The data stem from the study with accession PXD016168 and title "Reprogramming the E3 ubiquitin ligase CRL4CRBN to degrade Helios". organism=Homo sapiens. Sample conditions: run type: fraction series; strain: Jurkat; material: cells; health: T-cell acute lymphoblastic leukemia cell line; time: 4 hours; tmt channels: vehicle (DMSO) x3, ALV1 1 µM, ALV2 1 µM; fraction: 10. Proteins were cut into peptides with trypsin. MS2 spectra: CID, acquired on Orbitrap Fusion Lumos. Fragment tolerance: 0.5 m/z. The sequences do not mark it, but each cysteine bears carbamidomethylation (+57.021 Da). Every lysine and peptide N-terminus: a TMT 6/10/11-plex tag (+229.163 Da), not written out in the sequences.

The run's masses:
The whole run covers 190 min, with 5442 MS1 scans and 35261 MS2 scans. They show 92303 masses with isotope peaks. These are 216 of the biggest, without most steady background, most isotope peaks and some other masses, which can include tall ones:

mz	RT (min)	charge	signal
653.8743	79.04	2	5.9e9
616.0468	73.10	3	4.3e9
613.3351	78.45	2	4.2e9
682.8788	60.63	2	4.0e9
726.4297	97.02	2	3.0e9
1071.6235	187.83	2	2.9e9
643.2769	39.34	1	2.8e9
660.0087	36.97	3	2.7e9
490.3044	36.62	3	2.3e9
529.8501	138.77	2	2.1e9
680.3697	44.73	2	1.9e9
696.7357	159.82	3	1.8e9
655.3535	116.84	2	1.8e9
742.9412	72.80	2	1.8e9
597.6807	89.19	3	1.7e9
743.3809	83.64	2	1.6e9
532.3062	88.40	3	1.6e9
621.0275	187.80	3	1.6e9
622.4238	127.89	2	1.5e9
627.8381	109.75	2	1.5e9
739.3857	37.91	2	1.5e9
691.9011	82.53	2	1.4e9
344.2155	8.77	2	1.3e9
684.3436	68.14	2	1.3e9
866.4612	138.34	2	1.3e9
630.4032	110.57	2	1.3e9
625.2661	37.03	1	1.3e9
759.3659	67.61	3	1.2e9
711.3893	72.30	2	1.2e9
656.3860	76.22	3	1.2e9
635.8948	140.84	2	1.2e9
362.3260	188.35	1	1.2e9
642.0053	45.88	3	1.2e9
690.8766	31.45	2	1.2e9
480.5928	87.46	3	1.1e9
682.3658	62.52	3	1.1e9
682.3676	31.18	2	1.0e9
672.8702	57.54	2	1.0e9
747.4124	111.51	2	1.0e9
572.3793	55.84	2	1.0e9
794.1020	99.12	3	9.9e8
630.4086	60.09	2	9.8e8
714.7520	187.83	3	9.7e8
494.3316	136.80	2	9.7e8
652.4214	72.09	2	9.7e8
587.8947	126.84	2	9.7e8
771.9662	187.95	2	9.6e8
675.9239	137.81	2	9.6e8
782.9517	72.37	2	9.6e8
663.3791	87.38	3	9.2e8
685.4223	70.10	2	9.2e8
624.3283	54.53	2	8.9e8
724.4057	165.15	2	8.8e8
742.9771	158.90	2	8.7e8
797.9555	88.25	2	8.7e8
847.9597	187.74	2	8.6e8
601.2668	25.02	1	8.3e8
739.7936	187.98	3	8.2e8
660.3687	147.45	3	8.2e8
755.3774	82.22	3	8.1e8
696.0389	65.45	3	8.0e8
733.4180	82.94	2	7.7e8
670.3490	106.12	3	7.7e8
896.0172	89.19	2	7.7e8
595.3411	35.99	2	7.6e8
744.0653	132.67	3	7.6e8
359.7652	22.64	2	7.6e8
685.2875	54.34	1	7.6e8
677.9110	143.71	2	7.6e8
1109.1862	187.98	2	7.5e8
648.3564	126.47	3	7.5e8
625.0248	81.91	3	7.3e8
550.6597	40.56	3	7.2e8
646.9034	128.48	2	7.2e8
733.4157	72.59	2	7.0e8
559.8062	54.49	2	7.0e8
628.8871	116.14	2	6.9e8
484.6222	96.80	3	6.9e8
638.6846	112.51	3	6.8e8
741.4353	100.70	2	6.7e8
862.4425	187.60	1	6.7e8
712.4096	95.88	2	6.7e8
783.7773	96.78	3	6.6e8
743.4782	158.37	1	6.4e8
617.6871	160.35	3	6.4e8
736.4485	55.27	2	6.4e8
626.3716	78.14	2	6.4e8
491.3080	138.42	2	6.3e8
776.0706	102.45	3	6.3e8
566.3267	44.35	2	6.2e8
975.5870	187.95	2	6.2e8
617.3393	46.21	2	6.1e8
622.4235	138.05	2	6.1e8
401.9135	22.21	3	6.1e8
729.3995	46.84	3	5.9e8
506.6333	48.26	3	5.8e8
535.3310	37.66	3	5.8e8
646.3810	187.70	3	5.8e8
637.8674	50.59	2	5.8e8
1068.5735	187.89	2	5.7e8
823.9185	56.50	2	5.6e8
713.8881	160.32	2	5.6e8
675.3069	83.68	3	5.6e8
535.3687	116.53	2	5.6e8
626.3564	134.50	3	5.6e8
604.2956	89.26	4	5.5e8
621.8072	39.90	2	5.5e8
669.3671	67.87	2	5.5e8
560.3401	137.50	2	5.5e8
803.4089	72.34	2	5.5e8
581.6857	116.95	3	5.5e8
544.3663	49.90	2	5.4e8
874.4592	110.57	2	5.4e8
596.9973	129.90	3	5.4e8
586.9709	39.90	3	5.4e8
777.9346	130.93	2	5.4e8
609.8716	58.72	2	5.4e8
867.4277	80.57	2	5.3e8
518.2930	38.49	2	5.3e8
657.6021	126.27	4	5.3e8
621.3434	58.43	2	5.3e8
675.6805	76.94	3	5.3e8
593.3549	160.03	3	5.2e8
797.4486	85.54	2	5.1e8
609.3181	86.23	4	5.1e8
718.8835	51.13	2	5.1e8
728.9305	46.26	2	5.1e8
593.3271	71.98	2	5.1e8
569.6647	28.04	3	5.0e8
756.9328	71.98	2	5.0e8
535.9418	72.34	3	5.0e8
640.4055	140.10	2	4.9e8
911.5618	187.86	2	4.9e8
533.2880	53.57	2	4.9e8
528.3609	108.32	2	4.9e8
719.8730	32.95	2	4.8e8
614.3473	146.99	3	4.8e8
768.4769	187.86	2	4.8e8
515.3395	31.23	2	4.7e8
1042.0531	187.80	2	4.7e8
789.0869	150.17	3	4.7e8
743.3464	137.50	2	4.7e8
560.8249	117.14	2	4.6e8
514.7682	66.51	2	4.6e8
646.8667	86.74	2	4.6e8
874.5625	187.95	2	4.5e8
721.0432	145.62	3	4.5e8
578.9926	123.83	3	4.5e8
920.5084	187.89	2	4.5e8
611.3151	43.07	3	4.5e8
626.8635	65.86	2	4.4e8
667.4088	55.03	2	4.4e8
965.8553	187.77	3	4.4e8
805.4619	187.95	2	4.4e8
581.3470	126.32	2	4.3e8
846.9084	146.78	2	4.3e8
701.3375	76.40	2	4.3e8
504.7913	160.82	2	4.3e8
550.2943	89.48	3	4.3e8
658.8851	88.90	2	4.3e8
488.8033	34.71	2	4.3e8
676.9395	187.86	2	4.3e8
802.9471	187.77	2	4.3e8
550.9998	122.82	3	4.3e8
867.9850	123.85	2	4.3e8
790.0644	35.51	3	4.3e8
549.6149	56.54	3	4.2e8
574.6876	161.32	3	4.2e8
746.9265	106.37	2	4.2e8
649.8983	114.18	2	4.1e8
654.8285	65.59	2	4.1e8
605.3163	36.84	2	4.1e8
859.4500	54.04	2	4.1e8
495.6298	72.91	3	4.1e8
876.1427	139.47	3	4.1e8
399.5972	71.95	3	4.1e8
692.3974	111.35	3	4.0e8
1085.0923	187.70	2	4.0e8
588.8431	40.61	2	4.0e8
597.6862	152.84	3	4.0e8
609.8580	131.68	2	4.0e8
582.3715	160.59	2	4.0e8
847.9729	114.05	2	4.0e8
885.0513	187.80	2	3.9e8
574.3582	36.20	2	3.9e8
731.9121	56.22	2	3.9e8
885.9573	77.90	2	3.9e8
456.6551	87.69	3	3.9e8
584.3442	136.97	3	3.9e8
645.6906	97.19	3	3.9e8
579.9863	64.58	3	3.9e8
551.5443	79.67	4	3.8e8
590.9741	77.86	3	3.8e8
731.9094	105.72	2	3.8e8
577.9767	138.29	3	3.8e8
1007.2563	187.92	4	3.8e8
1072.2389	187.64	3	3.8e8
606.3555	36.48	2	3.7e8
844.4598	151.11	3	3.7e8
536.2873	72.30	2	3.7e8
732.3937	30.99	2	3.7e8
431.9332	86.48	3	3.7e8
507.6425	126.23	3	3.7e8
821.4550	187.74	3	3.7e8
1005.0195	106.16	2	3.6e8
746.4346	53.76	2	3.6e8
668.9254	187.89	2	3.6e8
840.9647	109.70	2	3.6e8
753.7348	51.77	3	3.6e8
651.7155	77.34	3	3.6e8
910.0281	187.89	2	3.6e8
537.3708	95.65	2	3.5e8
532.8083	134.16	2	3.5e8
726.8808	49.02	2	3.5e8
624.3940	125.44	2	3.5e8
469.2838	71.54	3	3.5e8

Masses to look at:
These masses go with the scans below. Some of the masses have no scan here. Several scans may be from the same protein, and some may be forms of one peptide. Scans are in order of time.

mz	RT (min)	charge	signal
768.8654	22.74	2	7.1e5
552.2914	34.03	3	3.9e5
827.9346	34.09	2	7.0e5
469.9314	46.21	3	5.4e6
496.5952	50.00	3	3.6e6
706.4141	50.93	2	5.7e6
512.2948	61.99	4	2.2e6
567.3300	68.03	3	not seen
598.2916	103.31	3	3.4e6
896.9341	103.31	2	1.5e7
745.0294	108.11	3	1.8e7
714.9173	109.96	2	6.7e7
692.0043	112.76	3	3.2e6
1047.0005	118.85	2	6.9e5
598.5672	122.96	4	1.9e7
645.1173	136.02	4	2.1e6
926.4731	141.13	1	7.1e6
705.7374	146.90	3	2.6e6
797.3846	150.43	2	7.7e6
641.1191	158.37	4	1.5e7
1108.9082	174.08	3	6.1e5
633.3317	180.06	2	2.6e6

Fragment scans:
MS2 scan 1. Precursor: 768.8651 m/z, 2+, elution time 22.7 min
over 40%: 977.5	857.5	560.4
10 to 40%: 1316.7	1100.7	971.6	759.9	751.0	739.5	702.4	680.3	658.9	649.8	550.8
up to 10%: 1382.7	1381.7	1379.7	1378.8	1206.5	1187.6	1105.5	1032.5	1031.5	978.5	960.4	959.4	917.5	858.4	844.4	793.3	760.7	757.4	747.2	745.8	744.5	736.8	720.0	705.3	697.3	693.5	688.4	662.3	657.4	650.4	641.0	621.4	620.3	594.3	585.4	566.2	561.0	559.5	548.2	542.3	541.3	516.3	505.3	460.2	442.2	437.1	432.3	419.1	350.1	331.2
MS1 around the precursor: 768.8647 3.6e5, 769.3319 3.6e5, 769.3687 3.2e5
Possible sequences:
1) TTQPSINESESD (0.99)
Identified fragments: 331.2 is b1+ | 350.1 is y3+ | 419.1 is y4-H2O+ | 432.3 is b2+ | 437.1 is y4+ | 542.3 is b3-H2O+ | 548.2 is y5-H2O+ | 560.4 is b3+ | 566.2 is y5+ | 657.4 is b4+ | 662.3 is y6-H2O+ | 680.3 is y6+ | 744.5 is b5+ | 759.9 is precursor-H2O++ | 793.3 is y7+ | 857.5 is b6+ | 858.4 is b6+ isotope | 959.4 is y9-H2O+ | 971.6 is b7+ | 977.5 is y9+ | 978.5 is y9+ isotope | 1100.7 is b8+ | 1105.5 is y10+ | 1187.6 is b9+ | 1206.5 is y11+ | 1316.7 is b10+

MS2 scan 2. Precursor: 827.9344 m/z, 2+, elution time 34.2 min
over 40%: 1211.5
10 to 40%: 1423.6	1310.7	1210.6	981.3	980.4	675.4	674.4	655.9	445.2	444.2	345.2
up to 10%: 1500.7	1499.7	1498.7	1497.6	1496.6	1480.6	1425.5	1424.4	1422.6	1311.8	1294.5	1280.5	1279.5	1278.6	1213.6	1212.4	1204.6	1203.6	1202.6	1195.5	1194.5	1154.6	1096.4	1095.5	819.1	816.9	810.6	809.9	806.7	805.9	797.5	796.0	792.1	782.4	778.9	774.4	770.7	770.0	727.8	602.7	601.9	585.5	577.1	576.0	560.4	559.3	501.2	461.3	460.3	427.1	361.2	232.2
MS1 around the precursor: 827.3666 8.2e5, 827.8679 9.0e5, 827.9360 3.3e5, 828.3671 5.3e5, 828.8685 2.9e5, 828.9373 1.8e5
Possible sequences:
1) DPPSAALSGEGATPR (0.90)
Identified fragments: 345.2 is b1+ | 427.1 is y4-NH3+ | 444.2 is y4+ | 445.2 is y4+ isotope | 501.2 is y5+ | 655.9 is y14++ | 774.4 is y8+ | 819.1 is precursor-H2O++ | 1154.6 is b10+ | 1211.5 is b11+ | 1212.4 is b11+ isotope | 1310.7 is y14+ | 1311.8 is y14+ isotope

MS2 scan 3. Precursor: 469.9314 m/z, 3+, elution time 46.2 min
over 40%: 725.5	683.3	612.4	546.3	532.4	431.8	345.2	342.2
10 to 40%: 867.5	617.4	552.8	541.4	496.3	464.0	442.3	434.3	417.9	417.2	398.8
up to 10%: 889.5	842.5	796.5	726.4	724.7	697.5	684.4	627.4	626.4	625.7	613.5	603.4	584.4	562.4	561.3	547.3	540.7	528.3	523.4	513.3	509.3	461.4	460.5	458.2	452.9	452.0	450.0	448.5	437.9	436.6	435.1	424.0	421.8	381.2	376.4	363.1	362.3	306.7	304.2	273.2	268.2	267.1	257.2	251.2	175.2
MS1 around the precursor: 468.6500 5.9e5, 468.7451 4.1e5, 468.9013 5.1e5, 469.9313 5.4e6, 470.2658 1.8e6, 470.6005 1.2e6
Possible sequences:
1) DPVALHELER (0.99)
Identified fragments: 175.2 is y1+ | 304.2 is y2+ | 342.2 is y5++ | 345.2 is b1+ | 398.8 is y6++ | 417.2 is y3+ | 431.8 is b6++ | 434.3 is y7++ | 442.3 is b2+ | 464.0 is precursor-H2O+++ | 496.3 is b7++ | 513.3 is a3+ | 528.3 is y4-H2O+ | 532.4 is y9++ | 541.4 is b3+ | 546.3 is y4+ | 547.3 is y4+ isotope | 552.8 is b8++ | 612.4 is b4+ | 613.5 is b4+ isotope | 617.4 is b9++ | 683.3 is y5+ | 684.4 is y5+ isotope | 725.5 is b5+ | 726.4 is b5+ isotope | 796.5 is y6+ | 867.5 is y7+

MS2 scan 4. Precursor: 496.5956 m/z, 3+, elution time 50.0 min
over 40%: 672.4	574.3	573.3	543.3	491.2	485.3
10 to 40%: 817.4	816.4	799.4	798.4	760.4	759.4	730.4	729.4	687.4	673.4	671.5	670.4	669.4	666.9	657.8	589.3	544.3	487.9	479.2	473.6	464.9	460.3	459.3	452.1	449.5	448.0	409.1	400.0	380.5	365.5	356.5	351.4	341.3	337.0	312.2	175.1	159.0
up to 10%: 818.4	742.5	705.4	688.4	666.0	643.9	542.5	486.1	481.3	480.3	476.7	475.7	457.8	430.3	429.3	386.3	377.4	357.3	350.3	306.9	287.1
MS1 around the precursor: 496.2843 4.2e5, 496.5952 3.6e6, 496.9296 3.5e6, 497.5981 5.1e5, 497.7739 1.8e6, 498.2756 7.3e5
Possible sequences:
1) AGANWSVNFHR (0.99)
Identified fragments: 159.0 is imm W | 175.1 is y1+ | 287.1 is y4++ | 312.2 is y2+ | 337.0 is y5++ | 356.5 is b5-H2O++ | 365.5 is b5++ | 380.5 is y6++ | 429.3 is b3+ | 459.3 is y3+ | 543.3 is b4+ | 544.3 is b4+ isotope | 573.3 is y4+ | 672.4 is y5+ | 729.4 is b5+ | 759.4 is y6+ | 798.4 is b6-H2O+ | 816.4 is b6+

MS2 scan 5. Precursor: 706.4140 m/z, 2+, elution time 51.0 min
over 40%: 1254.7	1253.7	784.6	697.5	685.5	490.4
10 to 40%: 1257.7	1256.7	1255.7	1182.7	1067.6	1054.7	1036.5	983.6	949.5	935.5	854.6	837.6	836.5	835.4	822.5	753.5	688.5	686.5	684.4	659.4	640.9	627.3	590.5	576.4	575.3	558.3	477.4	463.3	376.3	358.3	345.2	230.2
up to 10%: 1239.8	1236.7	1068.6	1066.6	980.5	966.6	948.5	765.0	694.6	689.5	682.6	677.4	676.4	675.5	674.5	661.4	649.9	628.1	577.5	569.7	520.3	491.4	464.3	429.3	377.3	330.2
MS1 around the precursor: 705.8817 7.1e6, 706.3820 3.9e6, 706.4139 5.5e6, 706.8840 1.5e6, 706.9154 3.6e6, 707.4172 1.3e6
Possible sequences:
1) QAETYLTK (0.99)
Identified fragments: 330.2 is a1+ | 358.3 is b1+ | 376.3 is y1+ | 429.3 is b2+ | 477.4 is y2+ | 558.3 is b3+ | 590.5 is y3+ | 659.4 is b4+ | 697.5 is precursor-H2O++ | 753.5 is y4+ | 822.5 is b5+ | 836.5 is y5-H2O+ | 854.6 is y5+ | 935.5 is b6+ | 966.6 is y6-NH3+ | 983.6 is y6+ | 1036.5 is b7+ | 1054.7 is y7+

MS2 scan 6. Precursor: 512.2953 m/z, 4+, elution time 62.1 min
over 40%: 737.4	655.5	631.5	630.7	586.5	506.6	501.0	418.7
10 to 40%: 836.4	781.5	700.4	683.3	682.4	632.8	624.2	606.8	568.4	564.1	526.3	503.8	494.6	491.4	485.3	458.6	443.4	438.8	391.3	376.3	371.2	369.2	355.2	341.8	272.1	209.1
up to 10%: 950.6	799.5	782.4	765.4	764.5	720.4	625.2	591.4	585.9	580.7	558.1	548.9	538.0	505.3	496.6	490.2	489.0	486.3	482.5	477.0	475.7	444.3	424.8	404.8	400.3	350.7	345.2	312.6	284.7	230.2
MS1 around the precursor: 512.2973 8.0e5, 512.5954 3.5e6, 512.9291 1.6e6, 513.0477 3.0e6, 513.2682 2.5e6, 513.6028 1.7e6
Possible sequences: no peptide assigned

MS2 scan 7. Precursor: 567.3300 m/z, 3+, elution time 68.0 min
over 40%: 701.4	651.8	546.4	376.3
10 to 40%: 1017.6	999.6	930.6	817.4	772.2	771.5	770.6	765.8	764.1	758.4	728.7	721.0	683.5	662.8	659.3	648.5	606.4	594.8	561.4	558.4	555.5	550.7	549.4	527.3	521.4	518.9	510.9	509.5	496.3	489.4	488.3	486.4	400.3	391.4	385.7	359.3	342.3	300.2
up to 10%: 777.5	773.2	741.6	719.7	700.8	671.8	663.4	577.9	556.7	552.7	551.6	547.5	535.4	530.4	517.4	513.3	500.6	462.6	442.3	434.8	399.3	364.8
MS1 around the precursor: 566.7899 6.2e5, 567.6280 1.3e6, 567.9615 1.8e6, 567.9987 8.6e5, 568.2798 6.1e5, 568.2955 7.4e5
Possible sequences:
1) SNVESALSHGLK (0.99)
Identified fragments: 342.3 is y4++ | 359.3 is y1-NH3+ | 376.3 is y1+ | 400.3 is b6-H2O++ | 442.3 is y6++ | 489.4 is y2+ | 509.5 is b8++ | 513.3 is b3-NH3+ | 521.4 is y8++ | 530.4 is b3+ | 546.4 is y3+ | 547.5 is y3+ isotope | 561.4 is precursor-H2O+++ | 577.9 is b9++ | 606.4 is b10++ | 659.3 is b4+ | 662.8 is b11++ | 683.5 is y4+ | 770.6 is y5+ | 771.5 is y5+ isotope | 817.4 is b6+ | 930.6 is b7+ | 999.6 is b8-H2O+ | 1017.6 is b8+

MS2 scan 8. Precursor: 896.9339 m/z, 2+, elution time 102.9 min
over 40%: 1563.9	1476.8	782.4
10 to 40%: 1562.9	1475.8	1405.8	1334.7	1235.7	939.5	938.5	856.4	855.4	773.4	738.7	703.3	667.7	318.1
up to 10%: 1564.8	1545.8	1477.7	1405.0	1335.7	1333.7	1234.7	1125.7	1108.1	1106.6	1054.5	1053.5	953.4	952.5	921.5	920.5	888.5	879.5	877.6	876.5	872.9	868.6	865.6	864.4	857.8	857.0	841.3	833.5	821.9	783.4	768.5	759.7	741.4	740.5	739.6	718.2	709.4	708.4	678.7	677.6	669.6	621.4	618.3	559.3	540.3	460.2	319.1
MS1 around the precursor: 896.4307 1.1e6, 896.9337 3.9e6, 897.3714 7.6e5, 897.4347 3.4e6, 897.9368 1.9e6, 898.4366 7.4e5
Possible sequences:
1) YFEADPPGQVAASPD (0.99)
Identified fragments: 318.1 is y3+ | 460.2 is y5+ | 540.3 is b2+ | 559.3 is y6+ | 740.5 is b4+ | 741.4 is b4+ isotope | 855.4 is b5+ | 920.5 is y10-H2O+ | 921.5 is y10-NH3+ | 938.5 is y10+ | 952.5 is b6+ | 1053.5 is y11+ | 1234.7 is b9+ | 1235.7 is y13-H2O+ | 1333.7 is b10+ | 1475.8 is b12+ | 1545.8 is b13-NH3+ | 1562.9 is b13+

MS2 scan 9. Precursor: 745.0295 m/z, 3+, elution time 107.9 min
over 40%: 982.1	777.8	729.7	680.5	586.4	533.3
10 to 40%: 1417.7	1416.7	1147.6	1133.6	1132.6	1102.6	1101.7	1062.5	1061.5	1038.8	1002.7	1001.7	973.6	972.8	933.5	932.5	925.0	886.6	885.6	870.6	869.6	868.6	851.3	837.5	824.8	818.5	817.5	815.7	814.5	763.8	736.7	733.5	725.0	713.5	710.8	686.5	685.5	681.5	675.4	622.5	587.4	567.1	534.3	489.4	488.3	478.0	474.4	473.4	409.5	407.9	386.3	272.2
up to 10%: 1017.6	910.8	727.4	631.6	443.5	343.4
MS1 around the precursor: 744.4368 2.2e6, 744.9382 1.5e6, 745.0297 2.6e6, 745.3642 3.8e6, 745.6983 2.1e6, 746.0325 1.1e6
Possible sequences:
1) ALGDVEASEAEDHFFNPR (0.99)
Identified fragments: 272.2 is y2+ | 386.3 is y3+ | 533.3 is y4+ | 534.3 is y4+ isotope | 567.1 is y9++ | 586.4 is b4+ | 587.4 is b4+ isotope | 622.5 is y10-H2O++ | 631.6 is y10++ | 680.5 is y5+ | 681.5 is y5+ isotope | 685.5 is b5+ | 686.5 is b5+ isotope | 777.8 is b13++ | 814.5 is b6+ | 817.5 is y6+ | 824.8 is y14++ | 851.3 is b14++ | 885.6 is b7+ | 932.5 is y7+ | 1061.5 is y8+ | 1101.7 is b9+ | 1102.6 is b9+ isotope | 1132.6 is y9+ | 1416.7 is b12+

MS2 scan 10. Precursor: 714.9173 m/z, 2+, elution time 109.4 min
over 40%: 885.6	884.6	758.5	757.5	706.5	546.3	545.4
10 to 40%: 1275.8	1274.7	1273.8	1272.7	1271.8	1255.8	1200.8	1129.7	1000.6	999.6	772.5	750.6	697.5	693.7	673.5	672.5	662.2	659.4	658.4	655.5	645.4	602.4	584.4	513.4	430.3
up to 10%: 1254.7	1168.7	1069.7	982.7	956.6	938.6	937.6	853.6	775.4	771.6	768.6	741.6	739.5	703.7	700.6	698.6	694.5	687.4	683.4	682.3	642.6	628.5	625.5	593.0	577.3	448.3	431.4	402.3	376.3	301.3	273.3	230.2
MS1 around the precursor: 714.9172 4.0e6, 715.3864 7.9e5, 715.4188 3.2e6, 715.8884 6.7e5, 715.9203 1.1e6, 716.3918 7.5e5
Possible sequences:
1) AEDLVPTLVSR (0.99)
Identified fragments: 273.3 is a1+ | 301.3 is b1+ | 402.3 is a2+ | 430.3 is b2+ | 545.4 is b3+ | 655.5 is y6-NH3+ | 658.4 is b4+ | 672.5 is y6+ | 739.5 is b5-H2O+ | 757.5 is b5+ | 771.6 is y7+ | 884.6 is y8+ | 937.6 is b7-H2O+ | 938.6 is b7-H2O+ isotope | 982.7 is y9-NH3+ | 999.6 is y9+ | 1254.7 is b10+

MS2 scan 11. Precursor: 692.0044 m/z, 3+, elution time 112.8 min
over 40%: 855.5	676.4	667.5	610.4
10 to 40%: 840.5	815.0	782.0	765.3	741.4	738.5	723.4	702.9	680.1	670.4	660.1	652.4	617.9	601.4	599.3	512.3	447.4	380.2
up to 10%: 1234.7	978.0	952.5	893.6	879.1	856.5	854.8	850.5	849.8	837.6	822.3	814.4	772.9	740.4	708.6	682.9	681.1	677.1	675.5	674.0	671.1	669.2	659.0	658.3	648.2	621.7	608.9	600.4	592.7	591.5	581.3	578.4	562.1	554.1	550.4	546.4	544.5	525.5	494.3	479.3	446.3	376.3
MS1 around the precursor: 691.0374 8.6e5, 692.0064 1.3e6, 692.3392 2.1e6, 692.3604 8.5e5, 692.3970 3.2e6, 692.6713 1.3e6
Against scan 8, the neutral mass is about 281.14 Da heavier. Shared peaks include scan 8's b4+, b5+, b6+ and b9+. Moved by the same mass: that scan's y3+ to 599.3 (y6+ here), y5+ to 741.4 (y8+ here), y6+ to 840.5 (y9+ here).
Possible sequences:
1) YFEADPPGQVAASPD(-h2o)PTT (0.65)
2) YFEADPPGQVAASPDPT(-h2o)T (0.15)
The peaks do not settle the modification site.
Identified fragments, assuming the first: 494.3 is y5-H2O+ | 512.3 is y5+ | 581.3 is y6-H2O+ | 599.3 is y6+ | 600.4 is y6+ isotope | 608.9 is b9-H2O++ | 617.9 is b9++ | 652.4 is y7-H2O+ | 667.5 is b10++ | 670.4 is y7+ | 702.9 is b11++ | 723.4 is y8-H2O+ | 738.5 is b12++ | 740.4 is b4+ | 741.4 is y8+ | 782.0 is b13++ | 840.5 is y9+ | 855.5 is b5+ | 856.5 is b5+ isotope | 879.1 is b15++ | 952.5 is b6+ | 978.0 is b17++ | 1234.7 is b9+

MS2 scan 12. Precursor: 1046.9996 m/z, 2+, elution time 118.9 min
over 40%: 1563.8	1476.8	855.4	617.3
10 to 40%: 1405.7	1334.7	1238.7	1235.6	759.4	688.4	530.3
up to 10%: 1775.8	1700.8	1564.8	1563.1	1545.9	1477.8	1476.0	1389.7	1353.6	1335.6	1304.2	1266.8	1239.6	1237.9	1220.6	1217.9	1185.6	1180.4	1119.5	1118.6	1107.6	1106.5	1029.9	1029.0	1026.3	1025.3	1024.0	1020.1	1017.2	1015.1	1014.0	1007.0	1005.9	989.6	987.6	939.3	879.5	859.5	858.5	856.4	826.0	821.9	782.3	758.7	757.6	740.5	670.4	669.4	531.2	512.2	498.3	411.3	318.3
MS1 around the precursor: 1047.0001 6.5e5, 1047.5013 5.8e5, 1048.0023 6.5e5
Compared with scan 8, this peptide measures about 300.13 Da heavier. Shared peaks include scan 8's b4+ and b5+. Shifted by that mass: scan 8's b12+ to 1775.8 (b15+ here), y10+ to 1238.7 (y13+ here), y11+ to 1353.6 (y14+ here).
Possible sequences:
1) YFEADPPGQ(deam)VAASPDPTT (0.80)
Identified fragments: 318.3 is y3+ | 530.3 is y5+ | 531.2 is y5+ isotope | 617.3 is y6+ | 669.4 is b3+ | 670.4 is y7-H2O+ | 688.4 is y7+ | 740.5 is b4+ | 759.4 is y8+ | 855.4 is b5+ | 856.4 is b5+ isotope | 858.5 is y9+ | 859.5 is y9+ isotope | 987.6 is y10+ | 1220.6 is y13-H2O+ | 1235.6 is b9+ | 1238.7 is y13+ | 1239.6 is y13+ isotope | 1334.7 is b10+ | 1353.6 is y14+ | 1405.7 is b11+ | 1476.8 is b12+ | 1477.8 is b12+ isotope | 1545.9 is b13-H2O+ | 1563.8 is b13+ | 1564.8 is b13+ isotope | 1700.8 is y17+ | 1775.8 is b15+

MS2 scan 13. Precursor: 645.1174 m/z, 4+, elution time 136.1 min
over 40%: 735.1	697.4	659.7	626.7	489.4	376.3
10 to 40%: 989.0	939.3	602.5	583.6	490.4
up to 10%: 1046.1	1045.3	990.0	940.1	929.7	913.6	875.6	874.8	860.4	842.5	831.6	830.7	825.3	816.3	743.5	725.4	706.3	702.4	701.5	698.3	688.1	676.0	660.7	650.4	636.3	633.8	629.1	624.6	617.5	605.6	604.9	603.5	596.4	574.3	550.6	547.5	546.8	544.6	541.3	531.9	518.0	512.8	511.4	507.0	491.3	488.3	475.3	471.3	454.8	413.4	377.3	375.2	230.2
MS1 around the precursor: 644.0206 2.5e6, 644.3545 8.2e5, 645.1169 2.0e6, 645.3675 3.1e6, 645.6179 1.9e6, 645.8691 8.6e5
Possible sequences:
1) TPLHM(ox)AASEGHASIVEVLLK (0.99)
Identified fragments: 376.3 is y1+ | 377.3 is y1+ isotope | 413.4 is b5++ | 471.3 is y2-H2O+ | 489.4 is y2+ | 490.4 is y2+ isotope | 541.3 is b3+ | 583.6 is b15+++ or b9-H2O++ | 602.5 is y3+ | 603.5 is y3+ isotope | 626.7 is b16+++ | 650.4 is a4+ | 659.7 is b17+++ | 697.4 is b18+++ or y11++ | 701.5 is y4+ | 702.4 is y4+ isotope | 735.1 is b19+++ | 939.3 is b16++ | 1045.3 is b18++

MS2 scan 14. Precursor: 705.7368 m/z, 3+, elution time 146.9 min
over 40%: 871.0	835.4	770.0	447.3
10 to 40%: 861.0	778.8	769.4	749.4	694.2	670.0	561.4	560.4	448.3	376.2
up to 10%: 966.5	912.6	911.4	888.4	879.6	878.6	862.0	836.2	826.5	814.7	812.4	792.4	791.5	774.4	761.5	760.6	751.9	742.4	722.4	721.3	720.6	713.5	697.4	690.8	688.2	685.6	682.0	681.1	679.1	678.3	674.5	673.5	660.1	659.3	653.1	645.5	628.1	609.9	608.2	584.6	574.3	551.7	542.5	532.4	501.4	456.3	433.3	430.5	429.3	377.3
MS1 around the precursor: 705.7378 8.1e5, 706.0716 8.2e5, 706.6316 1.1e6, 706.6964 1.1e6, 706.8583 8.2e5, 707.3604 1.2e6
Possible sequences:
1) IITYASSSDSTSLLAK (0.99)
Identified fragments: 376.2 is y1+ | 377.3 is y1+ isotope | 447.3 is y2+ | 448.3 is y2+ isotope | 456.3 is b2+ | 532.4 is y8++ | 560.4 is y3+ | 561.4 is y3+ isotope | 673.5 is y4+ | 720.6 is b4+ | 760.6 is y5+ | 761.5 is y5+ isotope | 769.4 is b13-H2O++ | 778.8 is b13++ | 791.5 is b5+ | 835.4 is b14++

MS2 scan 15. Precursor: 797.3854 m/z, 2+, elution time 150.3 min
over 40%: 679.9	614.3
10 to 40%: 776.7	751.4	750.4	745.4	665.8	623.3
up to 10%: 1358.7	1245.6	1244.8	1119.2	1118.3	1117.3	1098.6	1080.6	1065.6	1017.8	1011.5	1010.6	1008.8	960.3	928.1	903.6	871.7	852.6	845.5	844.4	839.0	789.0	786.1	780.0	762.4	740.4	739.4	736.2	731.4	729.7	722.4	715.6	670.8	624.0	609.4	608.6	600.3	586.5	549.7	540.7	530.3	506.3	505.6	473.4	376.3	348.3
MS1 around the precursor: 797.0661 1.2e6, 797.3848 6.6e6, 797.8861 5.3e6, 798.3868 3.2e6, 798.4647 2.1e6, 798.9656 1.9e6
Possible sequences:
1) YHGYPYSFLMS (0.90)
Identified fragments: 540.7 is b7-H2O++ | 623.3 is b8++ | 750.4 is b4+ | 844.4 is y7+

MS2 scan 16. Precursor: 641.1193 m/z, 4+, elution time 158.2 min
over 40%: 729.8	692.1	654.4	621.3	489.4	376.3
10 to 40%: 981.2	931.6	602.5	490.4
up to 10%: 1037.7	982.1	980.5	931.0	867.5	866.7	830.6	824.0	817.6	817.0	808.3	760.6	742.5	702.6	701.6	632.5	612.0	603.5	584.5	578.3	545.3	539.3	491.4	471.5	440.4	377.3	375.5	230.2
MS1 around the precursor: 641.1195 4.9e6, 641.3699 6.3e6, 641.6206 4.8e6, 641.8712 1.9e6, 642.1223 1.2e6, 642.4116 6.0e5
Relative to scan 13, this peptide measures about 15.99 Da lighter. The peaks in common include that scan's y1+, y2+, y3+ and y4+. Moved by the same mass, divided by the ion's charge: that scan's b16++ to 931.0, b16+++ to 621.3, b17+++ to 654.4, b19+++ to 729.8.
Possible sequences:
1) TPLHMAASEGHASIVEVLLK (0.90)
Identified fragments: 376.3 is y1+ | 377.3 is y1+ isotope | 471.5 is y2-H2O+ | 489.4 is y2+ | 490.4 is y2+ isotope | 578.3 is b15+++ | 602.5 is y3+ | 603.5 is y3+ isotope | 621.3 is b16+++ | 654.4 is b17+++ | 692.1 is b18+++ | 701.6 is y4+ | 702.6 is y4+ isotope | 729.8 is b19+++ | 817.0 is b14++ | 866.7 is b15++ | 931.0 is b16++ | 980.5 is b17++

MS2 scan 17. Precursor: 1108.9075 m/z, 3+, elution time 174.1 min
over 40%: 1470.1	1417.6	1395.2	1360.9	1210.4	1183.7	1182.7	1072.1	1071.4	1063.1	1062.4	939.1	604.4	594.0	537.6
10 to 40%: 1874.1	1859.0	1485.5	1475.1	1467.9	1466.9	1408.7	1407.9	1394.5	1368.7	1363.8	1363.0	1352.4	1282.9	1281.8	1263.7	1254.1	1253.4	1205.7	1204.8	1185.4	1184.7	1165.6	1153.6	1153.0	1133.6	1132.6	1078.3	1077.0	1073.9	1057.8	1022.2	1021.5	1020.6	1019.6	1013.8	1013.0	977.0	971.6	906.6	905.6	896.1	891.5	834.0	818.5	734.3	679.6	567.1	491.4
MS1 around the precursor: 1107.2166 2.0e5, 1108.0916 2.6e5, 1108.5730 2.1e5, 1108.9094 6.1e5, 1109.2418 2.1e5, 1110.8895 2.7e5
Possible sequences:
1) HPDLQ(deam)GITIYVAQDCTVYNSDVIDK picked at isotope +1 (0.70)
2) HPDLQGITIYVAQ(deam)DCTVYNSDVIDK picked at isotope +1 (0.15)
Identified fragments, assuming the first: 491.4 is y2+ | 604.4 is y3+ | 818.5 is y5+ | 834.0 is b13++ | 891.5 is b14++ | 905.6 is y6+ | 906.6 is y6+ isotope | 971.6 is b15++ | 1013.0 is b16-H2O++ | 1019.6 is y7+ | 1022.2 is b16++ | 1071.4 is b17++ | 1153.0 is b18++ | 1165.6 is y8-NH3+ | 1182.7 is y8+ | 1210.4 is b19++ | 1254.1 is b20++ | 1263.7 is y9-H2O+ | 1281.8 is y9+ | 1282.9 is y9+ isotope | 1360.9 is b22++ | 1368.7 is b10+ | 1417.6 is b23++ | 1467.9 is b11+ | 1475.1 is b24++

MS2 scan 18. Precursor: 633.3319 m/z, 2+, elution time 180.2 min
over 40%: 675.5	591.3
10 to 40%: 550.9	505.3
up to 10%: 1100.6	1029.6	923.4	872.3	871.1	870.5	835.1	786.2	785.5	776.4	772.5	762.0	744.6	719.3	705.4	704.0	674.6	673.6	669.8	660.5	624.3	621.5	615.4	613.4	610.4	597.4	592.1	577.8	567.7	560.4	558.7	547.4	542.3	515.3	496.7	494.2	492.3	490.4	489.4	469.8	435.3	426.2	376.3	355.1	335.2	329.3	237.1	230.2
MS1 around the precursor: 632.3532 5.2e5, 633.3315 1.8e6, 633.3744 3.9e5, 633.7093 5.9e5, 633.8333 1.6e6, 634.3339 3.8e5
Possible sequences:
1) LFGQPPCAF (0.99)
Identified fragments: 237.1 is y2+ | 490.4 is b2+ | 494.2 is y4+ | 591.3 is y5+ | 624.3 is precursor-H2O++ | 675.5 is b4+ | 772.5 is b5+ | 776.4 is y7+ | 1029.6 is b7+ | 1100.6 is b8+

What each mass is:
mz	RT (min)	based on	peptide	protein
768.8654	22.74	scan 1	TTQPSINESESD	NOL8
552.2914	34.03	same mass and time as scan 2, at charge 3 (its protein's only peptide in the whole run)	DPPSAALSGEGATPR	PER1 (rests on one peptide)
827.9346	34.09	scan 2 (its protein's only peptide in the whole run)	DPPSAALSGEGATPR	PER1 (rests on one peptide)
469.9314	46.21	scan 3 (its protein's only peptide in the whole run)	DPVALHELER	CAMSAP1 (rests on one peptide)
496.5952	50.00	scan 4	AGANWSVNFHR	FZR1
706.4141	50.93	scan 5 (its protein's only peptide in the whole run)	QAETYLTK	ALMS1 (rests on one peptide)
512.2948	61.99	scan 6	unlabelled	-
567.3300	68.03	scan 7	SNVESALSHGLK	NOL8
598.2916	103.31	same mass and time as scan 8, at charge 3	YFEADPPGQVAASPD	DNPH1
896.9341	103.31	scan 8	YFEADPPGQVAASPD	DNPH1
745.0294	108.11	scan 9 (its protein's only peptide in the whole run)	ALGDVEASEAEDHFFNPR	WDR62 (rests on one peptide)
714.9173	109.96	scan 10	AEDLVPTLVSR	TRMT2A
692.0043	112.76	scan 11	YFEADPPGQVAASPD(-h2o)PTT (uncertain)	DNPH1, if the peptide is right
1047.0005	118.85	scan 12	YFEADPPGQ(deam)VAASPDPTT (uncertain)	DNPH1, if the peptide is right
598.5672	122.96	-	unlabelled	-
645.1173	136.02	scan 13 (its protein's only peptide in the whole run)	TPLHM(ox)AASEGHASIVEVLLK	GABPB1 (rests on one peptide)
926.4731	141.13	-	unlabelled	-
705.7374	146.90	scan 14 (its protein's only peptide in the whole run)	IITYASSSDSTSLLAK	JRKL (rests on one peptide)
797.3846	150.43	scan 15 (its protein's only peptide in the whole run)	YHGYPYSFLMS	MAGT1 (rests on one peptide)
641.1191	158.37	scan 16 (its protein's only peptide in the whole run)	TPLHMAASEGHASIVEVLLK	GABPB1 (rests on one peptide)
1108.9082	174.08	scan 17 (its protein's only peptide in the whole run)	HPDLQ(deam)GITIYVAQDCTVYNSDVIDK picked at isotope +1 (uncertain)	ATG4C (rests on one peptide)
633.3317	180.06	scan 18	LFGQPPCAF	TRMT2A

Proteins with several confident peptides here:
- Scans 1 and 7: 2 peptides of Nucleolar protein 8 (NOL8, Q76FK4). These scans cover residues 321-332 and 432-443 of its 1167 residues.
- Scans 10 and 18: 2 peptides of tRNA (uracil-5-)-methyltransferase homolog A (TRMT2A, Q8IZ69). These scans cover residues 105-113 and 489-499 of its 625 residues.